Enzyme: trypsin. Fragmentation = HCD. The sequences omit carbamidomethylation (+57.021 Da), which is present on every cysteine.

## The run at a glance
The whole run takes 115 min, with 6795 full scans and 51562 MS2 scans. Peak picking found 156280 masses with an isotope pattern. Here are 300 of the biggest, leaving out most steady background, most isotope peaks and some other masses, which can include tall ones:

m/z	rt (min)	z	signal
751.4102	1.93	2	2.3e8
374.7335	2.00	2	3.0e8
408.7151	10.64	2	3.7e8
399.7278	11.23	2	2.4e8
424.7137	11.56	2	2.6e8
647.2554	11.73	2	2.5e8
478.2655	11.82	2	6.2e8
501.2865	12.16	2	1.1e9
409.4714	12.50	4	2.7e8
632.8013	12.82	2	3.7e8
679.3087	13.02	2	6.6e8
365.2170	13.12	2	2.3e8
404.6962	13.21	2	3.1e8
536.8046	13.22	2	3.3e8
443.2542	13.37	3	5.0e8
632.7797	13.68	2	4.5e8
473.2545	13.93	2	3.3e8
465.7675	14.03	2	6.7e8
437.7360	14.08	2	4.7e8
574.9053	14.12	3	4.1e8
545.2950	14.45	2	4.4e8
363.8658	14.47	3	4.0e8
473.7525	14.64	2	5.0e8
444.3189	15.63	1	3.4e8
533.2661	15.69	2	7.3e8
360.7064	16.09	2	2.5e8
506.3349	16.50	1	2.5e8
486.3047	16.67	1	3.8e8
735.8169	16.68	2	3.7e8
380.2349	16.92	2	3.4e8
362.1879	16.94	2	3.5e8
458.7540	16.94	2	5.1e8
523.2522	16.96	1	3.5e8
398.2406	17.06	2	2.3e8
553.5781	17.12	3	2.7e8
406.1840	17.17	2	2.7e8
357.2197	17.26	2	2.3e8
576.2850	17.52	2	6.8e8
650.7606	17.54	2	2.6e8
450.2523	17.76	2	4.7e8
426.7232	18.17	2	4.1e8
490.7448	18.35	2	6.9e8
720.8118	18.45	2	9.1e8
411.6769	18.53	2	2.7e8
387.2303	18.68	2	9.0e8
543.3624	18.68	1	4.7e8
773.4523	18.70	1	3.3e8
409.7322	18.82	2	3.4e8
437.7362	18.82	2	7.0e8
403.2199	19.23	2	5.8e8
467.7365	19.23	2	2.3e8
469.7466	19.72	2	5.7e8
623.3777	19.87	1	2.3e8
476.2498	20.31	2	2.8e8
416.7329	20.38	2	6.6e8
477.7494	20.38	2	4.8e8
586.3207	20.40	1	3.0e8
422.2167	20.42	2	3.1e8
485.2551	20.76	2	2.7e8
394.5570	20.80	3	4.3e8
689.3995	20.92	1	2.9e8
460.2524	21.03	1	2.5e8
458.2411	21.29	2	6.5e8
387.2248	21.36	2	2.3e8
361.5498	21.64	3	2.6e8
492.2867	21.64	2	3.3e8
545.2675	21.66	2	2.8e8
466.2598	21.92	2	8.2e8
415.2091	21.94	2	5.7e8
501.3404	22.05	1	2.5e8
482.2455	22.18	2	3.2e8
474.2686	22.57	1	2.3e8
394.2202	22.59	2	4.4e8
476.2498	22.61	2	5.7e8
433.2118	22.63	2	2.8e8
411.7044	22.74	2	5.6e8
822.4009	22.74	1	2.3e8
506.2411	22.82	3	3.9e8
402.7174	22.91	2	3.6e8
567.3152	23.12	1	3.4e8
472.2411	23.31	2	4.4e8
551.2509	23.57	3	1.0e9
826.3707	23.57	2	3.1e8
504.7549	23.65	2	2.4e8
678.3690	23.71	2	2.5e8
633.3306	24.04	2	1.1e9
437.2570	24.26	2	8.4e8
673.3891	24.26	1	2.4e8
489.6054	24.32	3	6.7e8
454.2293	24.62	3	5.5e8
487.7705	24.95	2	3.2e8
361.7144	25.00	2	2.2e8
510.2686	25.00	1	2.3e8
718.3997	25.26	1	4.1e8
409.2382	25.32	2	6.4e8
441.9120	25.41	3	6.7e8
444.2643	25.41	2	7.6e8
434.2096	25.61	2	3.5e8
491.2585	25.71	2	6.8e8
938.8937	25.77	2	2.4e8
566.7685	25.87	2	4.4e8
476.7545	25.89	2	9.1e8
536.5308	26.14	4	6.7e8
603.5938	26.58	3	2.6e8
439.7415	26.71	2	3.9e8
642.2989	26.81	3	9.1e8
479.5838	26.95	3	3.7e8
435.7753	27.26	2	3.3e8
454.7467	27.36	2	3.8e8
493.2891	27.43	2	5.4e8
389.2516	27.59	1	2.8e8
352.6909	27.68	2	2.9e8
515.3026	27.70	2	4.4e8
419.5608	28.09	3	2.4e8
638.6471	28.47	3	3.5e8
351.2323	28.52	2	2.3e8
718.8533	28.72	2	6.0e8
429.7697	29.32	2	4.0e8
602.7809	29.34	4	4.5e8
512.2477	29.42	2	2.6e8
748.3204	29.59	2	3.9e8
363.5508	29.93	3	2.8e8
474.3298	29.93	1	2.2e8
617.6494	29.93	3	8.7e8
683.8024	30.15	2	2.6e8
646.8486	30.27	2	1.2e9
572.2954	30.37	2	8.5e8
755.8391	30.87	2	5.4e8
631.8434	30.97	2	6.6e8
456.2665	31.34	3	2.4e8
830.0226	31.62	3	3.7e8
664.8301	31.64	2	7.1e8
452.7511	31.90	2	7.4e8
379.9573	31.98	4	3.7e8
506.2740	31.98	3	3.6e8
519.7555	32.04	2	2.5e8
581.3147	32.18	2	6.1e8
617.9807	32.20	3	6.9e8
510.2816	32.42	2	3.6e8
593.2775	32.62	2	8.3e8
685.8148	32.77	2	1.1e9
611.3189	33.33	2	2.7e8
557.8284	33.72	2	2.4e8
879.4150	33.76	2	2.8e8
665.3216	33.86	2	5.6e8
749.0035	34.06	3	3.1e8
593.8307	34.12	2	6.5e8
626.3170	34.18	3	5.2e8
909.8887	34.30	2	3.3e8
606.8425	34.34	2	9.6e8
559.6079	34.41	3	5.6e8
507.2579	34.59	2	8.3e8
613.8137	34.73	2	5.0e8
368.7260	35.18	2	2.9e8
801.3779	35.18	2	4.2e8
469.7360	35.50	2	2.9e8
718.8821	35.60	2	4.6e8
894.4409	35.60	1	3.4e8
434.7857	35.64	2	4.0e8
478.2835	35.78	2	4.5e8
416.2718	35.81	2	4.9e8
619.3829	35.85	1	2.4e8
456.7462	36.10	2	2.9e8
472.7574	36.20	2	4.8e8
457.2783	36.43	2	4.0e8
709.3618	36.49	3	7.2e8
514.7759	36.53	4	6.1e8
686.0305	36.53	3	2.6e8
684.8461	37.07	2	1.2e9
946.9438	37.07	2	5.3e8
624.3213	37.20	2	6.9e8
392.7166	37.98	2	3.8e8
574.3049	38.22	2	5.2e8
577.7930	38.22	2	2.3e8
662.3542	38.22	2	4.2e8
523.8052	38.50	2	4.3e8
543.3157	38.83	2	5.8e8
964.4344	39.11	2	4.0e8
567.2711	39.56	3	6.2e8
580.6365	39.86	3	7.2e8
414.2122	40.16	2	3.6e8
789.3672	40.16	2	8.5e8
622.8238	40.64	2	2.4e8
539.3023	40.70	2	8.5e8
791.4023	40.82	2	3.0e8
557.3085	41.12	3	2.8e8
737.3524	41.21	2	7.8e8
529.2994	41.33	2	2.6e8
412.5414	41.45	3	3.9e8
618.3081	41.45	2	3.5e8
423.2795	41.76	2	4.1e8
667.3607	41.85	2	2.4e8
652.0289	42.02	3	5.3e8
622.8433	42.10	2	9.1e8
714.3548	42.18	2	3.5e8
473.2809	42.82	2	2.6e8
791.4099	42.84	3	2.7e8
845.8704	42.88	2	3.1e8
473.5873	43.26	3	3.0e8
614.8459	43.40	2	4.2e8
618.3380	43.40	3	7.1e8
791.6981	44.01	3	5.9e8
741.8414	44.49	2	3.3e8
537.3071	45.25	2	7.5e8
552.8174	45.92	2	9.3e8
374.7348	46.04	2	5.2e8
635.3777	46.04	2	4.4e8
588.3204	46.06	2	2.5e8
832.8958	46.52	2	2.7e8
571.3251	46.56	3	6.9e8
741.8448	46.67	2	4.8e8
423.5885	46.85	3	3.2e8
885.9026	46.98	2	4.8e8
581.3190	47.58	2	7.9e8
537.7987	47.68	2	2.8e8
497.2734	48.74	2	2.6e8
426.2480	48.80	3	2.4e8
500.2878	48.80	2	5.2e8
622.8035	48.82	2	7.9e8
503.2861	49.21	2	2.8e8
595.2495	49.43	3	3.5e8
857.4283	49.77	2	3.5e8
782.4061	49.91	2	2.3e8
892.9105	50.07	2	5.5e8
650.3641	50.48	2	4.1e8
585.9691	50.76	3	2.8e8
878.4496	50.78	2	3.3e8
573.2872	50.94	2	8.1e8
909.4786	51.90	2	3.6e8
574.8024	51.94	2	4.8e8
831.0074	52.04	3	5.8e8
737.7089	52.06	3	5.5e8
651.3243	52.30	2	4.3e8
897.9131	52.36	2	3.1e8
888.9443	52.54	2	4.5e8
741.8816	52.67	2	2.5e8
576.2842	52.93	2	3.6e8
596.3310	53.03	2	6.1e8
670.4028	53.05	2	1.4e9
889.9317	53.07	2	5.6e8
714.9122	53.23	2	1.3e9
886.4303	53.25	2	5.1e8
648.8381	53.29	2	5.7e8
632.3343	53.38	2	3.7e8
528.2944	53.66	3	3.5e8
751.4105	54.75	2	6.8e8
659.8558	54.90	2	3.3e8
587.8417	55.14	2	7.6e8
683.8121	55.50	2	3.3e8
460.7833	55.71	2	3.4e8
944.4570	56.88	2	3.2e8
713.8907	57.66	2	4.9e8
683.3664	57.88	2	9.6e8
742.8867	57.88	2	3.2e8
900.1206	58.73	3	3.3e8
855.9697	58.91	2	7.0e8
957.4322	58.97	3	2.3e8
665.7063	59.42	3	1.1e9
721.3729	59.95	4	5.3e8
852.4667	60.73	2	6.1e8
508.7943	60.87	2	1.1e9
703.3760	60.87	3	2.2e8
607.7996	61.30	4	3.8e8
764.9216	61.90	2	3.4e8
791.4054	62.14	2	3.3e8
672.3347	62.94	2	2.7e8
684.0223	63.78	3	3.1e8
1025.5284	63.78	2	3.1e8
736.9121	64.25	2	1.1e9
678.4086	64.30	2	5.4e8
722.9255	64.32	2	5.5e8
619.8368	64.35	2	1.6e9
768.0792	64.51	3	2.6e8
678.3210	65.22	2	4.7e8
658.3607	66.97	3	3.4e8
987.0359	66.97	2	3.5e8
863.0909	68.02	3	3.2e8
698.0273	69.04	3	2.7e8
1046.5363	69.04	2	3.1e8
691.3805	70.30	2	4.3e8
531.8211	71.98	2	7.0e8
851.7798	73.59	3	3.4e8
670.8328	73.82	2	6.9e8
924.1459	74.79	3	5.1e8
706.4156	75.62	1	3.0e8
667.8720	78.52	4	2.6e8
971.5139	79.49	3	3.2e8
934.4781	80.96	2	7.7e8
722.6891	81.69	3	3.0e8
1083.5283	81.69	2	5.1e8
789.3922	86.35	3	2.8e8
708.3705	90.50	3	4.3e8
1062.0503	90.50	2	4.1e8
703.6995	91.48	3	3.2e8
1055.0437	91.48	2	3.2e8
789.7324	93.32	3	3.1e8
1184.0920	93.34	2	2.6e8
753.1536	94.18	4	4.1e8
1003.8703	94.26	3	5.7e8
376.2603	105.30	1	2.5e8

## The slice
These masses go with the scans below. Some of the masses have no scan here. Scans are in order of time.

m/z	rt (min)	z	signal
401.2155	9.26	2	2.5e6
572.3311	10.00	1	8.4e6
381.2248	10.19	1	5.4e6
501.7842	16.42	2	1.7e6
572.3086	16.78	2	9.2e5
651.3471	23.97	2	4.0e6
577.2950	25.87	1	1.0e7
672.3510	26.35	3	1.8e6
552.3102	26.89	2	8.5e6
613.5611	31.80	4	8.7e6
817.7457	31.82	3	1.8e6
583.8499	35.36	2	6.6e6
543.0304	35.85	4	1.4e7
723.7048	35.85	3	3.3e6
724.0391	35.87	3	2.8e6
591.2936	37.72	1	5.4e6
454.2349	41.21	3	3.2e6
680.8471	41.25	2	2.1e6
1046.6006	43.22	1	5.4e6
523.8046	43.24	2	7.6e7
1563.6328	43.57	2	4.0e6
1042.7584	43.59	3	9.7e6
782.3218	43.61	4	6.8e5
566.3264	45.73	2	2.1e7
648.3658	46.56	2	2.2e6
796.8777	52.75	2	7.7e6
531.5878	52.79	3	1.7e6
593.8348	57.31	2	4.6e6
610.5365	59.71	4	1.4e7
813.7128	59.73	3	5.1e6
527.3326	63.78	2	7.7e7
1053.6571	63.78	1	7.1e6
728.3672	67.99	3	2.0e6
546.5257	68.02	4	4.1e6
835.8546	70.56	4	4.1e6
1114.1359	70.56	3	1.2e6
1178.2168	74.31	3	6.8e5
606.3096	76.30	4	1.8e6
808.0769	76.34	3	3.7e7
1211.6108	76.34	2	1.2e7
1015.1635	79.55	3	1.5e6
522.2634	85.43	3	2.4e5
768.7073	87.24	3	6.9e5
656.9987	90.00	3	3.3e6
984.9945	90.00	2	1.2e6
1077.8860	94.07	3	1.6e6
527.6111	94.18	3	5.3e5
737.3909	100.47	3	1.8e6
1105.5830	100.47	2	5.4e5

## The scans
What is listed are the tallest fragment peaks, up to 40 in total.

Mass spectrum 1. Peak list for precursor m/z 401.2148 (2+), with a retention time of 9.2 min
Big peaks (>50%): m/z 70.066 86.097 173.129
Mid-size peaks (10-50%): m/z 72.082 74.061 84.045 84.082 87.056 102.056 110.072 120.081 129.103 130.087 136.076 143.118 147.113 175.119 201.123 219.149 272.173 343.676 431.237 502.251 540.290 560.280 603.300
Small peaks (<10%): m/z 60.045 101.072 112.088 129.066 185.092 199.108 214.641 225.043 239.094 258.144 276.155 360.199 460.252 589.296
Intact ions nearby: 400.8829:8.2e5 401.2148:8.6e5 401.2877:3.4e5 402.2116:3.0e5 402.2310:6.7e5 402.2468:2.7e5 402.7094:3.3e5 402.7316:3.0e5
ID: AGLEAGQR (99%)
Marked peaks:
175.119  y1
360.199  y3
431.237  y4
560.280  y5
129.066  b2
101.072  a2
84.045  imm. E-H2O
86.097  imm. L/I
102.056  imm. E
112.088  imm. R-NH3

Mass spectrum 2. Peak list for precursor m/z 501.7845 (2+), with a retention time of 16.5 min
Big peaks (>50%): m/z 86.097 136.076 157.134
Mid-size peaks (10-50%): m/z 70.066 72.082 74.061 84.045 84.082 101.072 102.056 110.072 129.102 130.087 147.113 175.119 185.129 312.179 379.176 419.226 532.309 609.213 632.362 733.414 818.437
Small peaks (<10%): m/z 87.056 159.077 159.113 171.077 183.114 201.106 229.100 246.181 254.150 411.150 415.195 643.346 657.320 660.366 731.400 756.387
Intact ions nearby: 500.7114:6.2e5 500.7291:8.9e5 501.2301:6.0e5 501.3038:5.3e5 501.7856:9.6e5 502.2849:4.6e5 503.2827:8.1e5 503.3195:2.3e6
ID: ALSAQLGSQK (99%)
Marked peaks:
147.113  y1
419.226  y4
532.309  y5
660.366  y6
731.400  y7
818.437  y8
185.129  b2
129.102  y1-H2O
130.087  y1-NH3
643.346  y6-NH3
254.150  b3-H2O
157.134  a2
84.045  imm. Q-NH3
84.082  imm. K-NH3
86.097  imm. L/I
101.072  imm. Q

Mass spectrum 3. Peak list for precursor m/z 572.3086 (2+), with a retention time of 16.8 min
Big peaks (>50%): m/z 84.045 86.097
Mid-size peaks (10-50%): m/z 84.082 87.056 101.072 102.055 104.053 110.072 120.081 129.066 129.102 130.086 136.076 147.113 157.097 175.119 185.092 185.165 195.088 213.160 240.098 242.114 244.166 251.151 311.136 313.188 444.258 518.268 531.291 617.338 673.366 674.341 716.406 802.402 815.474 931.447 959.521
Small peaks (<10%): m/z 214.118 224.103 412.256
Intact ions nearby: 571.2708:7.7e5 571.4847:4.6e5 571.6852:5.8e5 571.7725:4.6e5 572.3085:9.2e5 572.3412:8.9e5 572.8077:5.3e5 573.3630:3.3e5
ID: SPGSVVVTGANR (99%)
Marked peaks:
175.119  y1
518.268  y5
617.338  y6
716.406  y7
815.474  y8
959.521  y10
185.092  b2
242.114  b3
224.103  b3-H2O
311.136  b4-H2O
157.097  a2
214.118  a3
87.056  imm. N

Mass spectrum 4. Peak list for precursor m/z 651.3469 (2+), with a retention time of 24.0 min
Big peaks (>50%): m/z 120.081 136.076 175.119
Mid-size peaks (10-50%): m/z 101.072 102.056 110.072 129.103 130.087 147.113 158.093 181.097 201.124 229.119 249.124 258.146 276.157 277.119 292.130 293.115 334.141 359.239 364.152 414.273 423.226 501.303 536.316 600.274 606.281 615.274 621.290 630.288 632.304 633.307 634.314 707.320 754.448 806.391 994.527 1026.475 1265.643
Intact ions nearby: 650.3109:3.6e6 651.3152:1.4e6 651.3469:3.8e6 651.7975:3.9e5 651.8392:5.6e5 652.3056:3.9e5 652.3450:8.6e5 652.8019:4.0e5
ID: no reliable match

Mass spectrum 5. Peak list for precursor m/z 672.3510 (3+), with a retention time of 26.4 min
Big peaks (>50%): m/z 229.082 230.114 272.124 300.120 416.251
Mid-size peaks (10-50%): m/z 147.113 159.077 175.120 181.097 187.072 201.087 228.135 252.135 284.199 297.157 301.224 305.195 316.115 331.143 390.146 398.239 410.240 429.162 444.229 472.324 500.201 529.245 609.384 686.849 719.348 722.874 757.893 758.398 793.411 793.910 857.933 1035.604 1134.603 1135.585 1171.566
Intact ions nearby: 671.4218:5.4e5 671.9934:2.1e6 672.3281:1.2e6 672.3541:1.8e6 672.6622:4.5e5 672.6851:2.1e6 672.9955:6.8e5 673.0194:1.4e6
ID: IQEHEQNTPETVHLIAR (75%); another sequence or form (25%)
Marked peaks:
175.120  y1
472.324  y4
609.384  y5
305.195  y5 2+
1035.604  y9

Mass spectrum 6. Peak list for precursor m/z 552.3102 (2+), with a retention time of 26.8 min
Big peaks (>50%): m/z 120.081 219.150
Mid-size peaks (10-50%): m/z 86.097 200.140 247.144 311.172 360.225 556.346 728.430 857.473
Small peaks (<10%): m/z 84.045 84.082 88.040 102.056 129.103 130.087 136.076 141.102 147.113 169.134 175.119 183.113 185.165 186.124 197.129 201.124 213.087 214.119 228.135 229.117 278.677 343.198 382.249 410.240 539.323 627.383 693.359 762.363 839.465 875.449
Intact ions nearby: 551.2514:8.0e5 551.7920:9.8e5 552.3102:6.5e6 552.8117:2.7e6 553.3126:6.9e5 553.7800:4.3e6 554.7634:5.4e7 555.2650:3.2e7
ID: FVETAPVNVK (99%)
Marked peaks:
147.113  y1
360.225  y3
556.346  y5
278.677  y5 2+
627.383  y6
728.430  y7
857.473  y8
247.144  b2
129.103  y1-H2O
130.087  y1-NH3
343.198  y3-NH3
539.323  y5-NH3
839.465  y8-H2O
219.150  a2
169.134  internal-PV-CO
186.124  internal-VN-CO
197.129  internal-PV
201.124  internal-VE-CO
214.119  internal-VN
229.117  internal-VE
311.172  internal-PVN
410.240  internal-PVNV
84.045  imm. E-H2O
84.082  imm. K-NH3
102.056  imm. E
120.081  imm. F

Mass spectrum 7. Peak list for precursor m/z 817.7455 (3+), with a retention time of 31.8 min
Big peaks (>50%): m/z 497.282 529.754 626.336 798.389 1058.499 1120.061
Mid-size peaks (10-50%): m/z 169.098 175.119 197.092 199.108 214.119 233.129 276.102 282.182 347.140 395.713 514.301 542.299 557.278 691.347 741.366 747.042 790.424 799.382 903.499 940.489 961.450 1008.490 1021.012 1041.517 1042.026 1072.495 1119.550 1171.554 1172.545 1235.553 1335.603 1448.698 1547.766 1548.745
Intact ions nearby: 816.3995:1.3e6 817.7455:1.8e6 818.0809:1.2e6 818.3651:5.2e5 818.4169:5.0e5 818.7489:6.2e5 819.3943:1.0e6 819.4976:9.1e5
ID: VNPTVQQHVIYNPYGDHQSVR (99%)
Marked peaks:
175.119  y1
626.336  y5
741.366  y6
798.389  y7
961.450  y8
1058.499  y9
529.754  y9 2+
1172.545  y10
1335.603  y11
1448.698  y12
1547.766  y13
1119.550  y19 2+
214.119  b2
197.092  b2-NH3
199.108  internal-PT
1120.061  y19 2+ isotope

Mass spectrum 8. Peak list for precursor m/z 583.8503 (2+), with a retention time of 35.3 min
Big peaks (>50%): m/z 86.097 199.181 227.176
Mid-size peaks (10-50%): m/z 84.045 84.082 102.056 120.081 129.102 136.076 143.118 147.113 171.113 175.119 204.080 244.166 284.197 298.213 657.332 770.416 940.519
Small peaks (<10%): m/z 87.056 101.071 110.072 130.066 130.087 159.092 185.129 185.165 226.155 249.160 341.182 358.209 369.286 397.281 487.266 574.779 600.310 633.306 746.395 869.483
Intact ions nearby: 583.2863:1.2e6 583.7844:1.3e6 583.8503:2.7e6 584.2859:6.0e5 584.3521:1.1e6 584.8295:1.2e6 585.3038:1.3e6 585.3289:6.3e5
ID: LLAVLGGNANPK (99%)
Marked peaks:
147.113  y1
244.166  y2
358.209  y3
600.310  y6
657.332  y7
770.416  y8
869.483  y9
940.519  y10
227.176  b2
298.213  b3
397.281  b4
129.102  y1-H2O
130.087  y1-NH3
226.155  y2-H2O
341.182  y3-NH3
199.181  a2
369.286  a4
143.118  internal-AV-CO
171.113  internal-AV
185.129  internal-LA
284.197  internal-LAV
84.082  imm. K-NH3
86.097  imm. L/I
87.056  imm. N

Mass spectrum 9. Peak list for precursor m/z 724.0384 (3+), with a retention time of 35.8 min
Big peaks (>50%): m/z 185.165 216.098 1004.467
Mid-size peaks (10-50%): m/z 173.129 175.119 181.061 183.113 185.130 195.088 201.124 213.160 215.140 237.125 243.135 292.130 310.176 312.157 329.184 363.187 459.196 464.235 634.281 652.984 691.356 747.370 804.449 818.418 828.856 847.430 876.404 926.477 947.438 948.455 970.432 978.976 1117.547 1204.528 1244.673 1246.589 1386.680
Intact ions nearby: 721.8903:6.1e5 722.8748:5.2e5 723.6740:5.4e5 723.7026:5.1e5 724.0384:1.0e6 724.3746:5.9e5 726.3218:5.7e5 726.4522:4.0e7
ID: IVTYGHLGDGNTHLNITSEK as its M+1 isotope (90%)
Marked peaks:
363.187  y3
464.235  y4
691.356  y6
804.449  y7
818.418  y15 2+
978.976  y18 2+
652.984  y18 3+
213.160  b2
185.165  a2
329.184  internal-NIT

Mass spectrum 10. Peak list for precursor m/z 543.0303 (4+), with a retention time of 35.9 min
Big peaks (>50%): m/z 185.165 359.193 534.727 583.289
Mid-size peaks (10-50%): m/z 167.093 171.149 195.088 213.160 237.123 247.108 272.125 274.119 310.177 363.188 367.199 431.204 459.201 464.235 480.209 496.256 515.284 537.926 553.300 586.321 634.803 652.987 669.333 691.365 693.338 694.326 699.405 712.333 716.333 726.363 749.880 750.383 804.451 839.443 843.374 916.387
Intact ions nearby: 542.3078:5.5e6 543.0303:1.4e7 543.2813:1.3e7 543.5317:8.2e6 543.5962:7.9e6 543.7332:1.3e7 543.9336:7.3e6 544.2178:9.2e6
ID: IVTYGHLGDGNTHLNITSEK (90%)
Marked peaks:
363.188  y3
464.235  y4
691.365  y6
804.451  y7
693.338  y13 2+
749.880  y14 2+
652.987  y18 3+
213.160  b2
185.165  a2
459.201  internal-TYGH
750.383  y14 2+ isotope

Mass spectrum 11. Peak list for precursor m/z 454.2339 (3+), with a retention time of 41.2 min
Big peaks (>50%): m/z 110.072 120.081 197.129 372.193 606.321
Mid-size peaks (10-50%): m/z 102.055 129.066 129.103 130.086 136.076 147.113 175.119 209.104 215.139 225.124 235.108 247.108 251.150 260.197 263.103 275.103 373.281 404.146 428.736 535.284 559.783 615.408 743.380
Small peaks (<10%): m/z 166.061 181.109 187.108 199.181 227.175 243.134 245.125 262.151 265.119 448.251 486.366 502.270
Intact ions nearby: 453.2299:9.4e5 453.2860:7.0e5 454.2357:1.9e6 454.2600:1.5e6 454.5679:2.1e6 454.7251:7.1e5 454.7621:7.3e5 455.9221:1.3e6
ID: EIDFLHASSVSR (99%)
Marked peaks:
175.119  y1
262.151  y2
448.251  y4
535.284  y5
606.321  y6
743.380  y7
372.193  y7 2+
428.736  y8 2+
502.270  y9 2+
559.783  y10 2+
243.134  b2
245.125  y2-NH3
225.124  b2-H2O
102.055  a1
215.139  a2
181.109  internal-HA-CO
187.108  internal-SV
209.104  internal-HA
235.108  internal-DF-CO
251.150  internal-LH
263.103  internal-DF
110.072  imm. H
120.081  imm. F

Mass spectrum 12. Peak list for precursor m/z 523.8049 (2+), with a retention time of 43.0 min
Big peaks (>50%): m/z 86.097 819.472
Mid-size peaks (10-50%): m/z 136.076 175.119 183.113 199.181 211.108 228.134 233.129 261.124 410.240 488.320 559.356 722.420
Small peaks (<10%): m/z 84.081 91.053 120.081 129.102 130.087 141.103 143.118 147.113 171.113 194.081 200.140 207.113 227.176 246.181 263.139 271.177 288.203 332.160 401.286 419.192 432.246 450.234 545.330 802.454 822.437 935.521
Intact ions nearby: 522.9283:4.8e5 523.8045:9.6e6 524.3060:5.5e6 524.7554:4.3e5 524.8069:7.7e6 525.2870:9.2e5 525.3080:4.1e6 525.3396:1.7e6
ID: LNPYASILR (99%)
Marked peaks:
175.119  y1
288.203  y2
401.286  y3
488.320  y4
559.356  y5
722.420  y6
819.472  y7
410.240  y7 2+
228.134  b2
271.177  y2-NH3
211.108  b2-NH3
200.140  a2
199.181  internal-IL-CO
227.176  internal-IL
233.129  internal-PY-CO
261.124  internal-PY
332.160  internal-PYA
419.192  internal-PYAS
86.097  imm. L/I
136.076  imm. Y

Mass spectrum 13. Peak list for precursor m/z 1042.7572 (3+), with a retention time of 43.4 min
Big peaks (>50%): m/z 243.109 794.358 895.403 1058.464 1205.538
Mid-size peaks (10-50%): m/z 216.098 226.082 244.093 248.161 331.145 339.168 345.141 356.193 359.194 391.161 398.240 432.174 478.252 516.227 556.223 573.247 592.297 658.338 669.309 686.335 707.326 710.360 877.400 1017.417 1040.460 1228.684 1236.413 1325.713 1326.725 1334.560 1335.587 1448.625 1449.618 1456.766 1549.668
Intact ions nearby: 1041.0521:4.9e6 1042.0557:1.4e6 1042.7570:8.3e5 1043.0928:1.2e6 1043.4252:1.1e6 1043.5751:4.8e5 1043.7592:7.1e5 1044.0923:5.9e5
ID: NQLCGLCGNNDDESTNEFYTSDNTETK (99%)
Marked peaks:
248.161  y2
478.252  y4
592.297  y5
707.326  y6
794.358  y7
895.403  y8
1058.464  y9
1205.538  y10
1334.560  y11
1448.625  y12
1549.668  y13
243.109  b2
356.193  b3
516.227  b4
573.247  b5
686.335  b6
1017.417  b9
359.194  y3-H2O
877.400  y8-H2O
1040.460  y9-H2O
226.082  b2-NH3
339.168  b3-NH3
556.223  b5-NH3
669.309  b6-NH3
658.338  a6
216.098  internal-TN
244.093  internal-NE
331.145  internal-LCG
345.141  internal-TNE
391.161  internal-NEF
432.174  internal-ESTN
1449.618  y12 isotope

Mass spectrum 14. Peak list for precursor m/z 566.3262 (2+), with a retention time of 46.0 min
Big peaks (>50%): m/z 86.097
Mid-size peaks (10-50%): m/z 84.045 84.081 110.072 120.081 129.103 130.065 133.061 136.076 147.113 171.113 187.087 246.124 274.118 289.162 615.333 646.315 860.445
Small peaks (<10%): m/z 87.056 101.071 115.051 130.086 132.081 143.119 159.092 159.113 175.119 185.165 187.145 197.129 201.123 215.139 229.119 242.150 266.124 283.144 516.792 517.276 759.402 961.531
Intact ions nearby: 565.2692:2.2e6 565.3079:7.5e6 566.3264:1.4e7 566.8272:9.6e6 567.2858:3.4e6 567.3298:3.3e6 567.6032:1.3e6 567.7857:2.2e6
ID: VAAFKPEELK (85%); another sequence or form (15%)
Marked peaks:
147.113  y1
615.333  y5
961.531  y8
516.792  y9 2+
171.113  b2
242.150  b3
129.103  y1-H2O
130.086  y1-NH3
143.119  a2
84.045  imm. E-H2O
84.081  imm. K-NH3
86.097  imm. L/I
120.081  imm. F

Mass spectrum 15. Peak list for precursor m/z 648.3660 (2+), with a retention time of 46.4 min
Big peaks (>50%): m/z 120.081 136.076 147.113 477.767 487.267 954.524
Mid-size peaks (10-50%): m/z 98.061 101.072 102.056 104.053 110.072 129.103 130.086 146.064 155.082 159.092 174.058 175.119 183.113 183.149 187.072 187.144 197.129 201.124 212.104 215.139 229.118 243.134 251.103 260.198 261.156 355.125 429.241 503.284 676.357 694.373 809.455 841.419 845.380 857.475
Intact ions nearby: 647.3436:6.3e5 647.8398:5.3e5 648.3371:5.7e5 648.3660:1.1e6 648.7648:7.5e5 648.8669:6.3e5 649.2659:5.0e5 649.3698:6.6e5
ID: IDIPPGSILENK (99%)
Marked peaks:
147.113  y1
261.156  y2
503.284  y4
857.475  y8
429.241  y8 2+
954.524  y9
477.767  y9 2+
229.118  b2
129.103  y1-H2O
130.086  y1-NH3
201.124  a2
102.056  imm. E

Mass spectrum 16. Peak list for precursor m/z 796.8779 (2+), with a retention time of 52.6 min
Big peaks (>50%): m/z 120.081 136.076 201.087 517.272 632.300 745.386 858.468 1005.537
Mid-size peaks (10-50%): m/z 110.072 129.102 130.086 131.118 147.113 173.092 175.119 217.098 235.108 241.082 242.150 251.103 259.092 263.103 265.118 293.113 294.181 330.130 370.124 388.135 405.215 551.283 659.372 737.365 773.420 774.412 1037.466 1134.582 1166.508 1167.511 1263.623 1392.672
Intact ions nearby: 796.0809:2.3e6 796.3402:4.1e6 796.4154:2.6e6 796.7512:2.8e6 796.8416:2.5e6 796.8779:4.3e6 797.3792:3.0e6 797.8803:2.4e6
ID: AEEEEFLLDNVER (99%)
Marked peaks:
175.119  y1
517.272  y4
632.300  y5
745.386  y6
858.468  y7
1005.537  y8
1134.582  y9
1263.623  y10
1392.672  y11
201.087  b2
330.130  b3
173.092  a2
241.082  internal-EE-H2O
259.092  internal-EE
370.124  internal-EEE-H2O
388.135  internal-EEE
120.081  imm. F
Looks chimeric with: FDYEGNEWQEFK (2+, m/z 796.34): y1 147.113, b2 263.103, y2 294.181, y4 551.283, y5 737.365, y8 1037.466, y9 1166.508

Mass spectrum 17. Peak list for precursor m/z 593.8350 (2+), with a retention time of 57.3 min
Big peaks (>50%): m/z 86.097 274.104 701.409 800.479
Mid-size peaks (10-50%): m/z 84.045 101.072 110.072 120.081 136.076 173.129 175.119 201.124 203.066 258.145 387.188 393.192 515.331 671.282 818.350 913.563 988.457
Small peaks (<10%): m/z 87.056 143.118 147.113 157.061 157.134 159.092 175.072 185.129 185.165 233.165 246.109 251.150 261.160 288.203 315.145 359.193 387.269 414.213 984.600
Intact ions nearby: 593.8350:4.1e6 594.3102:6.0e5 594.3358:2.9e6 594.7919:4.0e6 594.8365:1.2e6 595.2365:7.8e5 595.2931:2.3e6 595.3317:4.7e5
ID: SDALVWQVIR (99%)
Marked peaks:
175.119  y1
288.203  y2
387.269  y3
515.331  y4
701.409  y5
800.479  y6
913.563  y7
984.600  y8
203.066  b2
274.104  b3
387.188  b4
175.072  a2
246.109  a3
359.193  a4
157.134  internal-AL-CO
185.129  internal-AL
315.145  internal-WQ
414.213  internal-VWQ
84.045  imm. Q-NH3
86.097  imm. L/I
101.072  imm. Q
159.092  imm. W
Looks chimeric with: SLGLFYDMSR (2+, m/z 594.79): b2 201.124, b3 258.145, y3 393.192, y5 671.282, y6 818.350, y8 988.457

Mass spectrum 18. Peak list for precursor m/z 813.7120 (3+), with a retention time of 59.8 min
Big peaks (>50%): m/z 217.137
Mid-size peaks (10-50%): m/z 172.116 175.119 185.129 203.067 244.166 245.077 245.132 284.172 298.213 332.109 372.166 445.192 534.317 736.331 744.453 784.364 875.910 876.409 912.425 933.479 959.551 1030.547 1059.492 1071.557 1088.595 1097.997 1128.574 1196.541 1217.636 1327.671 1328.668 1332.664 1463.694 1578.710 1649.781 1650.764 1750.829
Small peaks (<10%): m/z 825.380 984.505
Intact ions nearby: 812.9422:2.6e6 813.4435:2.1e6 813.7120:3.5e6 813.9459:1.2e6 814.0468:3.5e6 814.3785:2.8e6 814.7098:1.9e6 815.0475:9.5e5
ID: MLSDELTADMDEETNPLHLHK (99%)
Marked peaks:
284.172  y2
534.317  y4
744.453  y6
959.551  y8
1088.595  y9
1217.636  y10
1332.664  y11
1463.694  y12
1578.710  y13
1649.781  y14
825.380  y14 2+
1750.829  y15
875.910  y15 2+
1097.997  y19 2+
245.132  b2
1071.557  y9-NH3
217.137  a2
203.067  internal-SD
245.077  internal-DE
332.109  internal-SDE
445.192  internal-LSDE
876.409  y15 2+ isotope

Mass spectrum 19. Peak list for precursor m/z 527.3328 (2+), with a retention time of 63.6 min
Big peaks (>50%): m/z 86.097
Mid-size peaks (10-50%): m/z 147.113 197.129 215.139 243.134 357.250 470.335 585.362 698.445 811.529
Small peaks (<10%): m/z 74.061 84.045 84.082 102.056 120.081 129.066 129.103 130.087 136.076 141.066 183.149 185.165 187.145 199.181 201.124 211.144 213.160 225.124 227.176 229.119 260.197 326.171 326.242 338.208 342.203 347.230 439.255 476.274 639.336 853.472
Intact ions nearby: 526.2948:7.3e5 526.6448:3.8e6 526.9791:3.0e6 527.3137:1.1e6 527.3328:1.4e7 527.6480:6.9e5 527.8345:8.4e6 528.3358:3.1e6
ID: ELLLDLPIK (99%)
Marked peaks:
147.113  y1
260.197  y2
357.250  y3
470.335  y4
585.362  y5
698.445  y6
811.529  y7
243.134  b2
129.103  y1-H2O
130.087  y1-NH3
225.124  b2-H2O
338.208  b3-H2O
102.056  a1
215.139  a2
183.149  internal-LP-CO
199.181  internal-LL-CO
201.124  internal-LD-CO
211.144  internal-LP
227.176  internal-LL
229.119  internal-LD
326.171  internal-DLP
342.203  internal-LLD
439.255  internal-LDLP
84.045  imm. E-H2O
84.082  imm. K-NH3
86.097  imm. L/I

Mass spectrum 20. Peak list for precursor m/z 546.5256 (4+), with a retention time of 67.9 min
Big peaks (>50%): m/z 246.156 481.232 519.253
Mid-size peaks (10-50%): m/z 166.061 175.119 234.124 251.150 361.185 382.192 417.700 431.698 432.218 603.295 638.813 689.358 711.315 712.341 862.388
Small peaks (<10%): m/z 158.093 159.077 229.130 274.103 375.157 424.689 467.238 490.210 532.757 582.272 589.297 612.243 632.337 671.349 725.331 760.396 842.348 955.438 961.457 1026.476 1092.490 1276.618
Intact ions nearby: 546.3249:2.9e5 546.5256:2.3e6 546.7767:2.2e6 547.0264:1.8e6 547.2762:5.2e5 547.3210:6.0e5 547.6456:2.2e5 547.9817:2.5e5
ID: IHMIDDHVMLAFAGLSADAR (99%)
Marked peaks:
175.119  y1
246.156  y2
361.185  y3
432.218  y4
519.253  y5
632.337  y6
689.358  y7
760.396  y8
251.150  b2
382.192  b3
725.331  b6
862.388  b7
431.698  b7 2+
961.457  b8
481.232  b8 2+
1092.490  b9
603.295  b10 2+
1276.618  b11
638.813  b11 2+
712.341  b12 2+
158.093  y1-NH3
229.130  y2-NH3
671.349  y7-H2O
159.077  internal-SA
274.103  internal-SAD

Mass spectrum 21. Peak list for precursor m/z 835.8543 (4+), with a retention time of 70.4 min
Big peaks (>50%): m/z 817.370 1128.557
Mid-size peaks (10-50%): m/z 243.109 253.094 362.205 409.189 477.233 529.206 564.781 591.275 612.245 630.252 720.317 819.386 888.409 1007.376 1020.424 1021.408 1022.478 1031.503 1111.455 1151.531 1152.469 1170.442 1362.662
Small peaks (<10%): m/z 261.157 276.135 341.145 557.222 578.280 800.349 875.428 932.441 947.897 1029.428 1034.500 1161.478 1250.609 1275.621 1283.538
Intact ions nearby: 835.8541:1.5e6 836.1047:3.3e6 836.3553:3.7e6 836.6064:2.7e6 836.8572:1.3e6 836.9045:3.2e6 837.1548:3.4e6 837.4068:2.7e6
ID: HDFETFDDYINQMHTYYTMAPENSENK (99%)
Marked peaks:
261.157  y2
477.233  y4
591.275  y5
720.317  y6
817.370  y7
409.189  y7 2+
888.409  y8
253.094  b2
529.206  b4
630.252  b5
1007.376  b8
1170.442  b9
947.897  b15 2+
1029.428  b16 2+
1161.478  b18 2+
800.349  y7-NH3
612.245  b5-H2O
1020.424  b16-H2O 2+
1152.469  b18-H2O 2+
243.109  internal-NQ
341.145  internal-PEN
557.222  internal-PENSE

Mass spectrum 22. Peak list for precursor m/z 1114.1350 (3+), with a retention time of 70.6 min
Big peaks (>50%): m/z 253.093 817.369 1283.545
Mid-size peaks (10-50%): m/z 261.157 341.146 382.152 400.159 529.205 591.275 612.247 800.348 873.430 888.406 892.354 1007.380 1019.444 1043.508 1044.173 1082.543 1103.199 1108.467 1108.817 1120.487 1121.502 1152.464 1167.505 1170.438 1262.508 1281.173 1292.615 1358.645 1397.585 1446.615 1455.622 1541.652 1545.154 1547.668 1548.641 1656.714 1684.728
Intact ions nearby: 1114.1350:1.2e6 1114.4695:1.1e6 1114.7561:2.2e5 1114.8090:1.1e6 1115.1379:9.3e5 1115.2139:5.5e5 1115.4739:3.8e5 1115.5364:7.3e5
Same neutral mass as scan 21, in a different charge state and at about the same time. Shared peaks include that scan's b2, b4, b8, b9, y2, y5, y7 and y8.
ID: HDFETFDDYINQMHTYYTMAPENSENK (99%)
Marked peaks:
261.157  y2
591.275  y5
817.369  y7
888.406  y8
1019.444  y9
1120.487  y10
1446.615  y12
1547.668  y13
1684.728  y14
1167.505  y19 2+
253.093  b2
400.159  b3
529.205  b4
892.354  b7
1007.380  b8
1170.438  b9
1283.545  b10
1397.585  b11
1262.508  b20 2+
800.348  y7-NH3
382.152  b3-H2O
612.247  b5-H2O
1152.464  b18-H2O 2+
1108.467  p-NH3 3+
341.146  internal-PEN

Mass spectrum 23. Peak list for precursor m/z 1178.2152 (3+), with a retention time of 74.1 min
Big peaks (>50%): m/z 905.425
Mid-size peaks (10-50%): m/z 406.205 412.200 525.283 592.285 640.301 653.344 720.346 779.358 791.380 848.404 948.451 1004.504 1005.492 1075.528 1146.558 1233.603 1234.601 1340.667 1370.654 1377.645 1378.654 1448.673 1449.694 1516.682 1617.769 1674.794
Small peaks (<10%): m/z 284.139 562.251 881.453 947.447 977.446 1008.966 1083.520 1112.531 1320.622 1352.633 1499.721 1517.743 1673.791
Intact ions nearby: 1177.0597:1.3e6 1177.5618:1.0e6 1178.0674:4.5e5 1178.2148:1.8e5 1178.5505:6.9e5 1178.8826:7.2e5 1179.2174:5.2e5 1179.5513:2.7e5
ID: GAPWQLDLGSSEQFPDMGPAAGSSAAVGGAGAWGSSR (98%)
Marked peaks:
406.205  y4
592.285  y5
720.346  y7
791.380  y8
848.404  y9
905.425  y10
1004.504  y11
1075.528  y12
1146.558  y13
1233.603  y14
1320.622  y15
1377.645  y16
1448.673  y17
1673.791  y20
1008.966  y23 2+
412.200  b4
653.344  b6
881.453  b8
1112.531  b11
1516.682  b14
1352.633  b13-NH3
284.139  internal-PW
525.283  internal-PWQL
1234.601  y14 isotope
1378.654  y16 isotope
1674.794  y20 isotope

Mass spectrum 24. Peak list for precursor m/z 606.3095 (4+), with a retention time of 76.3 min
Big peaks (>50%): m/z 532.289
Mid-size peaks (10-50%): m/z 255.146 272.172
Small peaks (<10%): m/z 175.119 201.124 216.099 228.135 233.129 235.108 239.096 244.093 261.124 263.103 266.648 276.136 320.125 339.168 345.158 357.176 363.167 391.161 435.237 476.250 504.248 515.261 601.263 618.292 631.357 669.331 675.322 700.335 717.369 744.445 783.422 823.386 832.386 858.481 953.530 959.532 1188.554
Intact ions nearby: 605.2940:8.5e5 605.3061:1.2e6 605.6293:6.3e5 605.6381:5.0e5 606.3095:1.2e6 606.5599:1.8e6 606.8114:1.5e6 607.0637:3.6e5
ID: FDGALNVDLNEFQTNLVPYPR (99%)
Marked peaks:
175.119  y1
272.172  y2
435.237  y3
532.289  y4
266.648  y4 2+
631.357  y5
744.445  y6
858.481  y7
959.532  y8
263.103  b2
320.125  b3
391.161  b4
504.248  b5
618.292  b6
832.386  b8
1188.554  b11
255.146  y2-NH3
515.261  y4-NH3
601.263  b6-NH3
700.335  b7-NH3
235.108  a2
363.167  a4
476.250  a5
216.099  internal-TN
228.135  internal-LN
233.129  internal-PY-CO
244.093  internal-NE
261.124  internal-PY
276.136  internal-FQ
339.168  internal-LNE-H2O
357.176  internal-LNE

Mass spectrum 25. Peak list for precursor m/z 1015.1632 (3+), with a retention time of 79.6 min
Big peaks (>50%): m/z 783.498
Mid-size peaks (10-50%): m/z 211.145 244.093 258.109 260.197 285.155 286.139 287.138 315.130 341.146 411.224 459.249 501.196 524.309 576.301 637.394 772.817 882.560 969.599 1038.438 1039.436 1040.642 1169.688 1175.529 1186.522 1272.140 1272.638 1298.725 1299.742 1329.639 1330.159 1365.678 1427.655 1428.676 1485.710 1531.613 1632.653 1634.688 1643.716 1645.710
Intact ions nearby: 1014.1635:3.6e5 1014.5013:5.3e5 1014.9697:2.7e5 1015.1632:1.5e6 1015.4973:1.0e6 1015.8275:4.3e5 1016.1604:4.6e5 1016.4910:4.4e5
ID: AGGEADSEDEADRIDTIEEASVPLAELLK (90%)
Marked peaks:
260.197  y2
783.498  y7
882.560  y8
969.599  y9
1040.642  y10
1169.688  y11
1298.725  y12
1272.140  y23 2+
1329.639  y24 2+
315.130  b4
501.196  b6
1531.613  b15
1632.653  b16
211.145  internal-PL
244.093  internal-GGE
258.109  internal-GEA
411.224  internal-PLAE
524.309  internal-PLAEL
637.394  internal-PLAELL
1272.638  y23 2+ isotope

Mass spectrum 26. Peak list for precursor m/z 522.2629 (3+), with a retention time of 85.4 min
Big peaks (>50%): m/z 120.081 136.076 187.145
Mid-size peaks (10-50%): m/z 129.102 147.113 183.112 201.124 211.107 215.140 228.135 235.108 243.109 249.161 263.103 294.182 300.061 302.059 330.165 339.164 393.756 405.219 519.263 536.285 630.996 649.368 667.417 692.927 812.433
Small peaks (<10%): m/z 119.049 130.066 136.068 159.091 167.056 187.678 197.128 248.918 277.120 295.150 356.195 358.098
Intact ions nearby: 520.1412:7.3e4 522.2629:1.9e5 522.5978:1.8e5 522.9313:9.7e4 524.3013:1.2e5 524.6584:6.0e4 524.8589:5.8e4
ID: TLDFFEYLNQFK (99%)
Marked peaks:
147.113  y1
294.182  y2
536.285  y4
649.368  y5
812.433  y6
215.140  b2
330.165  b3
129.102  y1-H2O
197.128  b2-H2O
187.145  a2
228.135  internal-LN
235.108  internal-DF-CO
243.109  internal-NQ
263.103  internal-DF
277.120  internal-FE
356.195  internal-LNQ
120.081  imm. F
136.076  imm. Y

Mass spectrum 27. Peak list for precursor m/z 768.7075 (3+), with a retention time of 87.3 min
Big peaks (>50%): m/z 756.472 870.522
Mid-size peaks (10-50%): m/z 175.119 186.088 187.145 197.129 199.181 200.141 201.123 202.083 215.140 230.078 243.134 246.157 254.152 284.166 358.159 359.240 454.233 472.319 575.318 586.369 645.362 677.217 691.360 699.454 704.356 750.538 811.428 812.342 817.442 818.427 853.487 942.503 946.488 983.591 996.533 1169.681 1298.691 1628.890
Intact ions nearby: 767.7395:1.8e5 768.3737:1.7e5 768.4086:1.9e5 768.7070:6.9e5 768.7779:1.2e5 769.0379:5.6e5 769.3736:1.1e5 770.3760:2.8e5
ID: DNDSNMTNLEDALNGLNILAR as its M+1 isotope (98%)
Marked peaks:
175.119  y1
246.157  y2
359.240  y3
472.319  y4
586.369  y5
699.454  y6
756.472  y7
870.522  y8
983.591  y9
1169.681  y11
1298.691  y12
230.078  b2
677.217  b6
853.487  y8-NH3
202.083  a2
215.140  internal-LE-CO
243.134  internal-LE
358.159  internal-LED

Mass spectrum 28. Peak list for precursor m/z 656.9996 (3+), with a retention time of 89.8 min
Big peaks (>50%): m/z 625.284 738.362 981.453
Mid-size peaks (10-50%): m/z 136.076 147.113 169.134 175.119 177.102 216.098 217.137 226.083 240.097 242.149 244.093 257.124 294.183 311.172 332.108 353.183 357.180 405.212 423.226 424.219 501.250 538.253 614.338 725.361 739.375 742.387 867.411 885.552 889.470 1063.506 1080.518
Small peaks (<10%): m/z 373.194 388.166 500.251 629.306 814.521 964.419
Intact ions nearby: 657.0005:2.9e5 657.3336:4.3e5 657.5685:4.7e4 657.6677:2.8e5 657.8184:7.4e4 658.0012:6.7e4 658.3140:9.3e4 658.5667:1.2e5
ID: LMQQIAGFVNEISDEFK (99%)
Marked peaks:
147.113  y1
294.183  y2
423.226  y3
538.253  y4
625.284  y5
738.362  y6
867.411  y7
981.453  y8
1080.518  y9
373.194  b3
501.250  b4
614.338  b5
742.387  b7
889.470  b8
405.212  y3-H2O
964.419  y8-NH3
1063.506  y9-NH3
725.361  b7-NH3
217.137  a2
216.098  internal-NE-CO
226.083  internal-NE-H2O
242.149  internal-QI
244.093  internal-NE
257.124  internal-QQ
332.108  internal-SDE
357.180  internal-NEI
388.166  internal-MQQ

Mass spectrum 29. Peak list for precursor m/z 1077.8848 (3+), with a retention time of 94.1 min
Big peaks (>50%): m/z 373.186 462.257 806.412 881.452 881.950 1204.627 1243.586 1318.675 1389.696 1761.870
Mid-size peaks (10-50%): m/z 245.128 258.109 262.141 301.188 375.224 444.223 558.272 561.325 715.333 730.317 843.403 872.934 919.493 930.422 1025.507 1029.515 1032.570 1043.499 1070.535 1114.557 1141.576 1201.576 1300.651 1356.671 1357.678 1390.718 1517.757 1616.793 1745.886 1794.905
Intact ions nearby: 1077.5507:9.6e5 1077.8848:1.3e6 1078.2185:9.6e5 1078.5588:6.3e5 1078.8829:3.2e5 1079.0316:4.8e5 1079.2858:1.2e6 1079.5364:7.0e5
ID: SAGIAEGSQELAELLPFQANGDLLNMVSLDK as its M+1 isotope (99%)
Marked peaks:
262.141  y2
375.224  y3
462.257  y4
561.325  y5
806.412  y7
919.493  y8
1032.570  y9
1204.627  y11
1318.675  y12
1389.696  y13
1517.757  y14
1761.870  y16
881.452  y16 2+
930.422  b10
1043.499  b11
1114.557  b12
1243.586  b13
1356.671  b14
1300.651  y12-H2O
872.934  y16-NH3 2+
1025.507  b11-H2O
245.128  internal-PF
258.109  internal-QE
373.186  internal-PFQ
444.223  internal-PFQA
558.272  internal-PFQAN
881.950  y16 2+ isotope
1357.678  b14 isotope

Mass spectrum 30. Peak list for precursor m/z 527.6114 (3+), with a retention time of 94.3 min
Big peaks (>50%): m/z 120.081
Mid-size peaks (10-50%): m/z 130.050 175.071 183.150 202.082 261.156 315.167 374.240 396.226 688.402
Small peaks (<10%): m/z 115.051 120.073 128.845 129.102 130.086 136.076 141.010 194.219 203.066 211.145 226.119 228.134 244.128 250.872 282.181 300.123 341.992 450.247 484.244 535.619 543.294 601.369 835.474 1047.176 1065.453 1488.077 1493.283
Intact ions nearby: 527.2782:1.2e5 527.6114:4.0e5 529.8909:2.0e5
ID: not identified

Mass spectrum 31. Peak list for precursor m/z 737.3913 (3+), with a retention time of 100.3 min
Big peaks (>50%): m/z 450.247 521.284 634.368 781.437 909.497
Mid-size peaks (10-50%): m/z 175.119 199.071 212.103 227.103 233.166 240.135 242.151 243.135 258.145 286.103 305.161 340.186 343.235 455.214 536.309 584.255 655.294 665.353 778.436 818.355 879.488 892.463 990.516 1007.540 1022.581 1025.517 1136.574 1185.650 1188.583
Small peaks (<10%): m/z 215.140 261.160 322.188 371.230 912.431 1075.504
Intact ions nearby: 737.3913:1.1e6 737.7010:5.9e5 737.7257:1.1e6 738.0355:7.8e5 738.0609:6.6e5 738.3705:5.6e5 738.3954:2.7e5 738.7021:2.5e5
ID: LSGLPELDEAYIQFLAGAFR (99%)
Marked peaks:
175.119  y1
322.188  y2
450.247  y4
521.284  y5
634.368  y6
781.437  y7
909.497  y8
1022.581  y9
1185.650  y10
258.145  b3
371.230  b4
1025.517  b10
1188.583  b11
305.161  y2-NH3
892.463  y8-NH3
240.135  b3-H2O
343.235  a4
215.140  internal-EL-CO
227.103  internal-PE
233.166  internal-FL-CO
242.151  internal-IQ
243.135  internal-EL
261.160  internal-FL
340.186  internal-LPE
455.214  internal-PELD
584.255  internal-PELDE
655.294  internal-PELDEA
Looks chimeric with: DTSPNSGVGFLEQTLEFLEK (3+, m/z 737.70): y4 536.309, y5 665.353, y6 778.436, y7 879.488, y8 1007.540, b11 1075.504

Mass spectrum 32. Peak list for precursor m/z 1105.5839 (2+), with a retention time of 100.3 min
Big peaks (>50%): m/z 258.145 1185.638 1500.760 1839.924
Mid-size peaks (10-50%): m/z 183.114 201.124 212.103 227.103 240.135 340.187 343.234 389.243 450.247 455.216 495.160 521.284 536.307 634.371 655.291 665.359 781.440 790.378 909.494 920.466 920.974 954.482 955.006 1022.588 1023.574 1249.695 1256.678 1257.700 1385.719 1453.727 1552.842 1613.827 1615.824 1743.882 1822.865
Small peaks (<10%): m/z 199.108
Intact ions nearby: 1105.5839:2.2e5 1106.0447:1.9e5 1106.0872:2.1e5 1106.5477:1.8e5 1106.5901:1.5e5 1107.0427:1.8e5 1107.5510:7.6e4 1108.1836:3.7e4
The same neutral mass as scan 31, in a different charge state and at about the same time. Shared peaks include that scan's b3, y4, y5, y6, y7, y8, y9 and y10.
ID: LSGLPELDEAYIQFLAGAFR (99%)
Marked peaks:
450.247  y4
521.284  y5
634.371  y6
781.440  y7
909.494  y8
1022.588  y9
1185.638  y10
1256.678  y11
1385.719  y12
1500.760  y13
1613.827  y14
1839.924  y16
920.466  y16 2+
201.124  b2
258.145  b3
954.482  b9
183.114  b2-H2O
240.135  b3-H2O
1743.882  b16-NH3
199.108  internal-PE-CO
227.103  internal-PE
340.187  internal-LPE
455.216  internal-PELD
655.291  internal-PELDEA
920.974  y16 2+ isotope

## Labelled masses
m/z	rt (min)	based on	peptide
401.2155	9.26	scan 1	AGLEAGQR
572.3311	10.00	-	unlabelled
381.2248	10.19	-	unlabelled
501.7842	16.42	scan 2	ALSAQLGSQK
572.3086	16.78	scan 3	SPGSVVVTGANR
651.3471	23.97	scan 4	unlabelled
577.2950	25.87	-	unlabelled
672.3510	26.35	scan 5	IQEHEQNTPETVHLIAR (uncertain)
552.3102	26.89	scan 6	FVETAPVNVK
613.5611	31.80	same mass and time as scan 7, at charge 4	VNPTVQQHVIYNPYGDHQSVR
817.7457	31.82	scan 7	VNPTVQQHVIYNPYGDHQSVR
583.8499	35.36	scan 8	LLAVLGGNANPK
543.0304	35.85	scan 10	IVTYGHLGDGNTHLNITSEK
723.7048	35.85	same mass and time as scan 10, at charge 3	IVTYGHLGDGNTHLNITSEK
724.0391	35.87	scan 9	IVTYGHLGDGNTHLNITSEK as its M+1 isotope
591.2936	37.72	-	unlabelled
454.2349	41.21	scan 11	EIDFLHASSVSR
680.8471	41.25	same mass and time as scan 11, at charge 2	EIDFLHASSVSR
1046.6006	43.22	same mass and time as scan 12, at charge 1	LNPYASILR
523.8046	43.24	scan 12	LNPYASILR
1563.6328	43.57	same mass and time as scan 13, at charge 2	NQLCGLCGNNDDESTNEFYTSDNTETK
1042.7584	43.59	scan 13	NQLCGLCGNNDDESTNEFYTSDNTETK
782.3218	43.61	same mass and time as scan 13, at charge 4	NQLCGLCGNNDDESTNEFYTSDNTETK
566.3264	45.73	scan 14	VAAFKPEELK
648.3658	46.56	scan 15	IDIPPGSILENK
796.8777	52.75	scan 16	AEEEEFLLDNVER
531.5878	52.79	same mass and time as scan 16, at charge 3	AEEEEFLLDNVER
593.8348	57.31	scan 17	SDALVWQVIR
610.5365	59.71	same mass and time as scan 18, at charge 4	MLSDELTADMDEETNPLHLHK
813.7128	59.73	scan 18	MLSDELTADMDEETNPLHLHK
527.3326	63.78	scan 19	ELLLDLPIK
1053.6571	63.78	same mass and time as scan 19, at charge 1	ELLLDLPIK
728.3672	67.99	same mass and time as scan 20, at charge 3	IHMIDDHVMLAFAGLSADAR
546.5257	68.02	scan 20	IHMIDDHVMLAFAGLSADAR
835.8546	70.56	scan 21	HDFETFDDYINQMHTYYTMAPENSENK
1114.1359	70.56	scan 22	HDFETFDDYINQMHTYYTMAPENSENK
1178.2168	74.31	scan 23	GAPWQLDLGSSEQFPDMGPAAGSSAAVGGAGAWGSSR
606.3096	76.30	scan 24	FDGALNVDLNEFQTNLVPYPR
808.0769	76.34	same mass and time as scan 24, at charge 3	FDGALNVDLNEFQTNLVPYPR
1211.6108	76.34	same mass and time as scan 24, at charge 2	FDGALNVDLNEFQTNLVPYPR
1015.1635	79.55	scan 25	AGGEADSEDEADRIDTIEEASVPLAELLK
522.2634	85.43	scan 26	TLDFFEYLNQFK
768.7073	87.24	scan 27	DNDSNMTNLEDALNGLNILAR as its M+1 isotope
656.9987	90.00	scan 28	LMQQIAGFVNEISDEFK
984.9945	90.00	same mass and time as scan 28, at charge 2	LMQQIAGFVNEISDEFK
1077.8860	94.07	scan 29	SAGIAEGSQELAELLPFQANGDLLNMVSLDK as its M+1 isotope
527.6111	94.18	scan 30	unlabelled
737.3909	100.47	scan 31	LSGLPELDEAYIQFLAGAFR
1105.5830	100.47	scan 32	LSGLPELDEAYIQFLAGAFR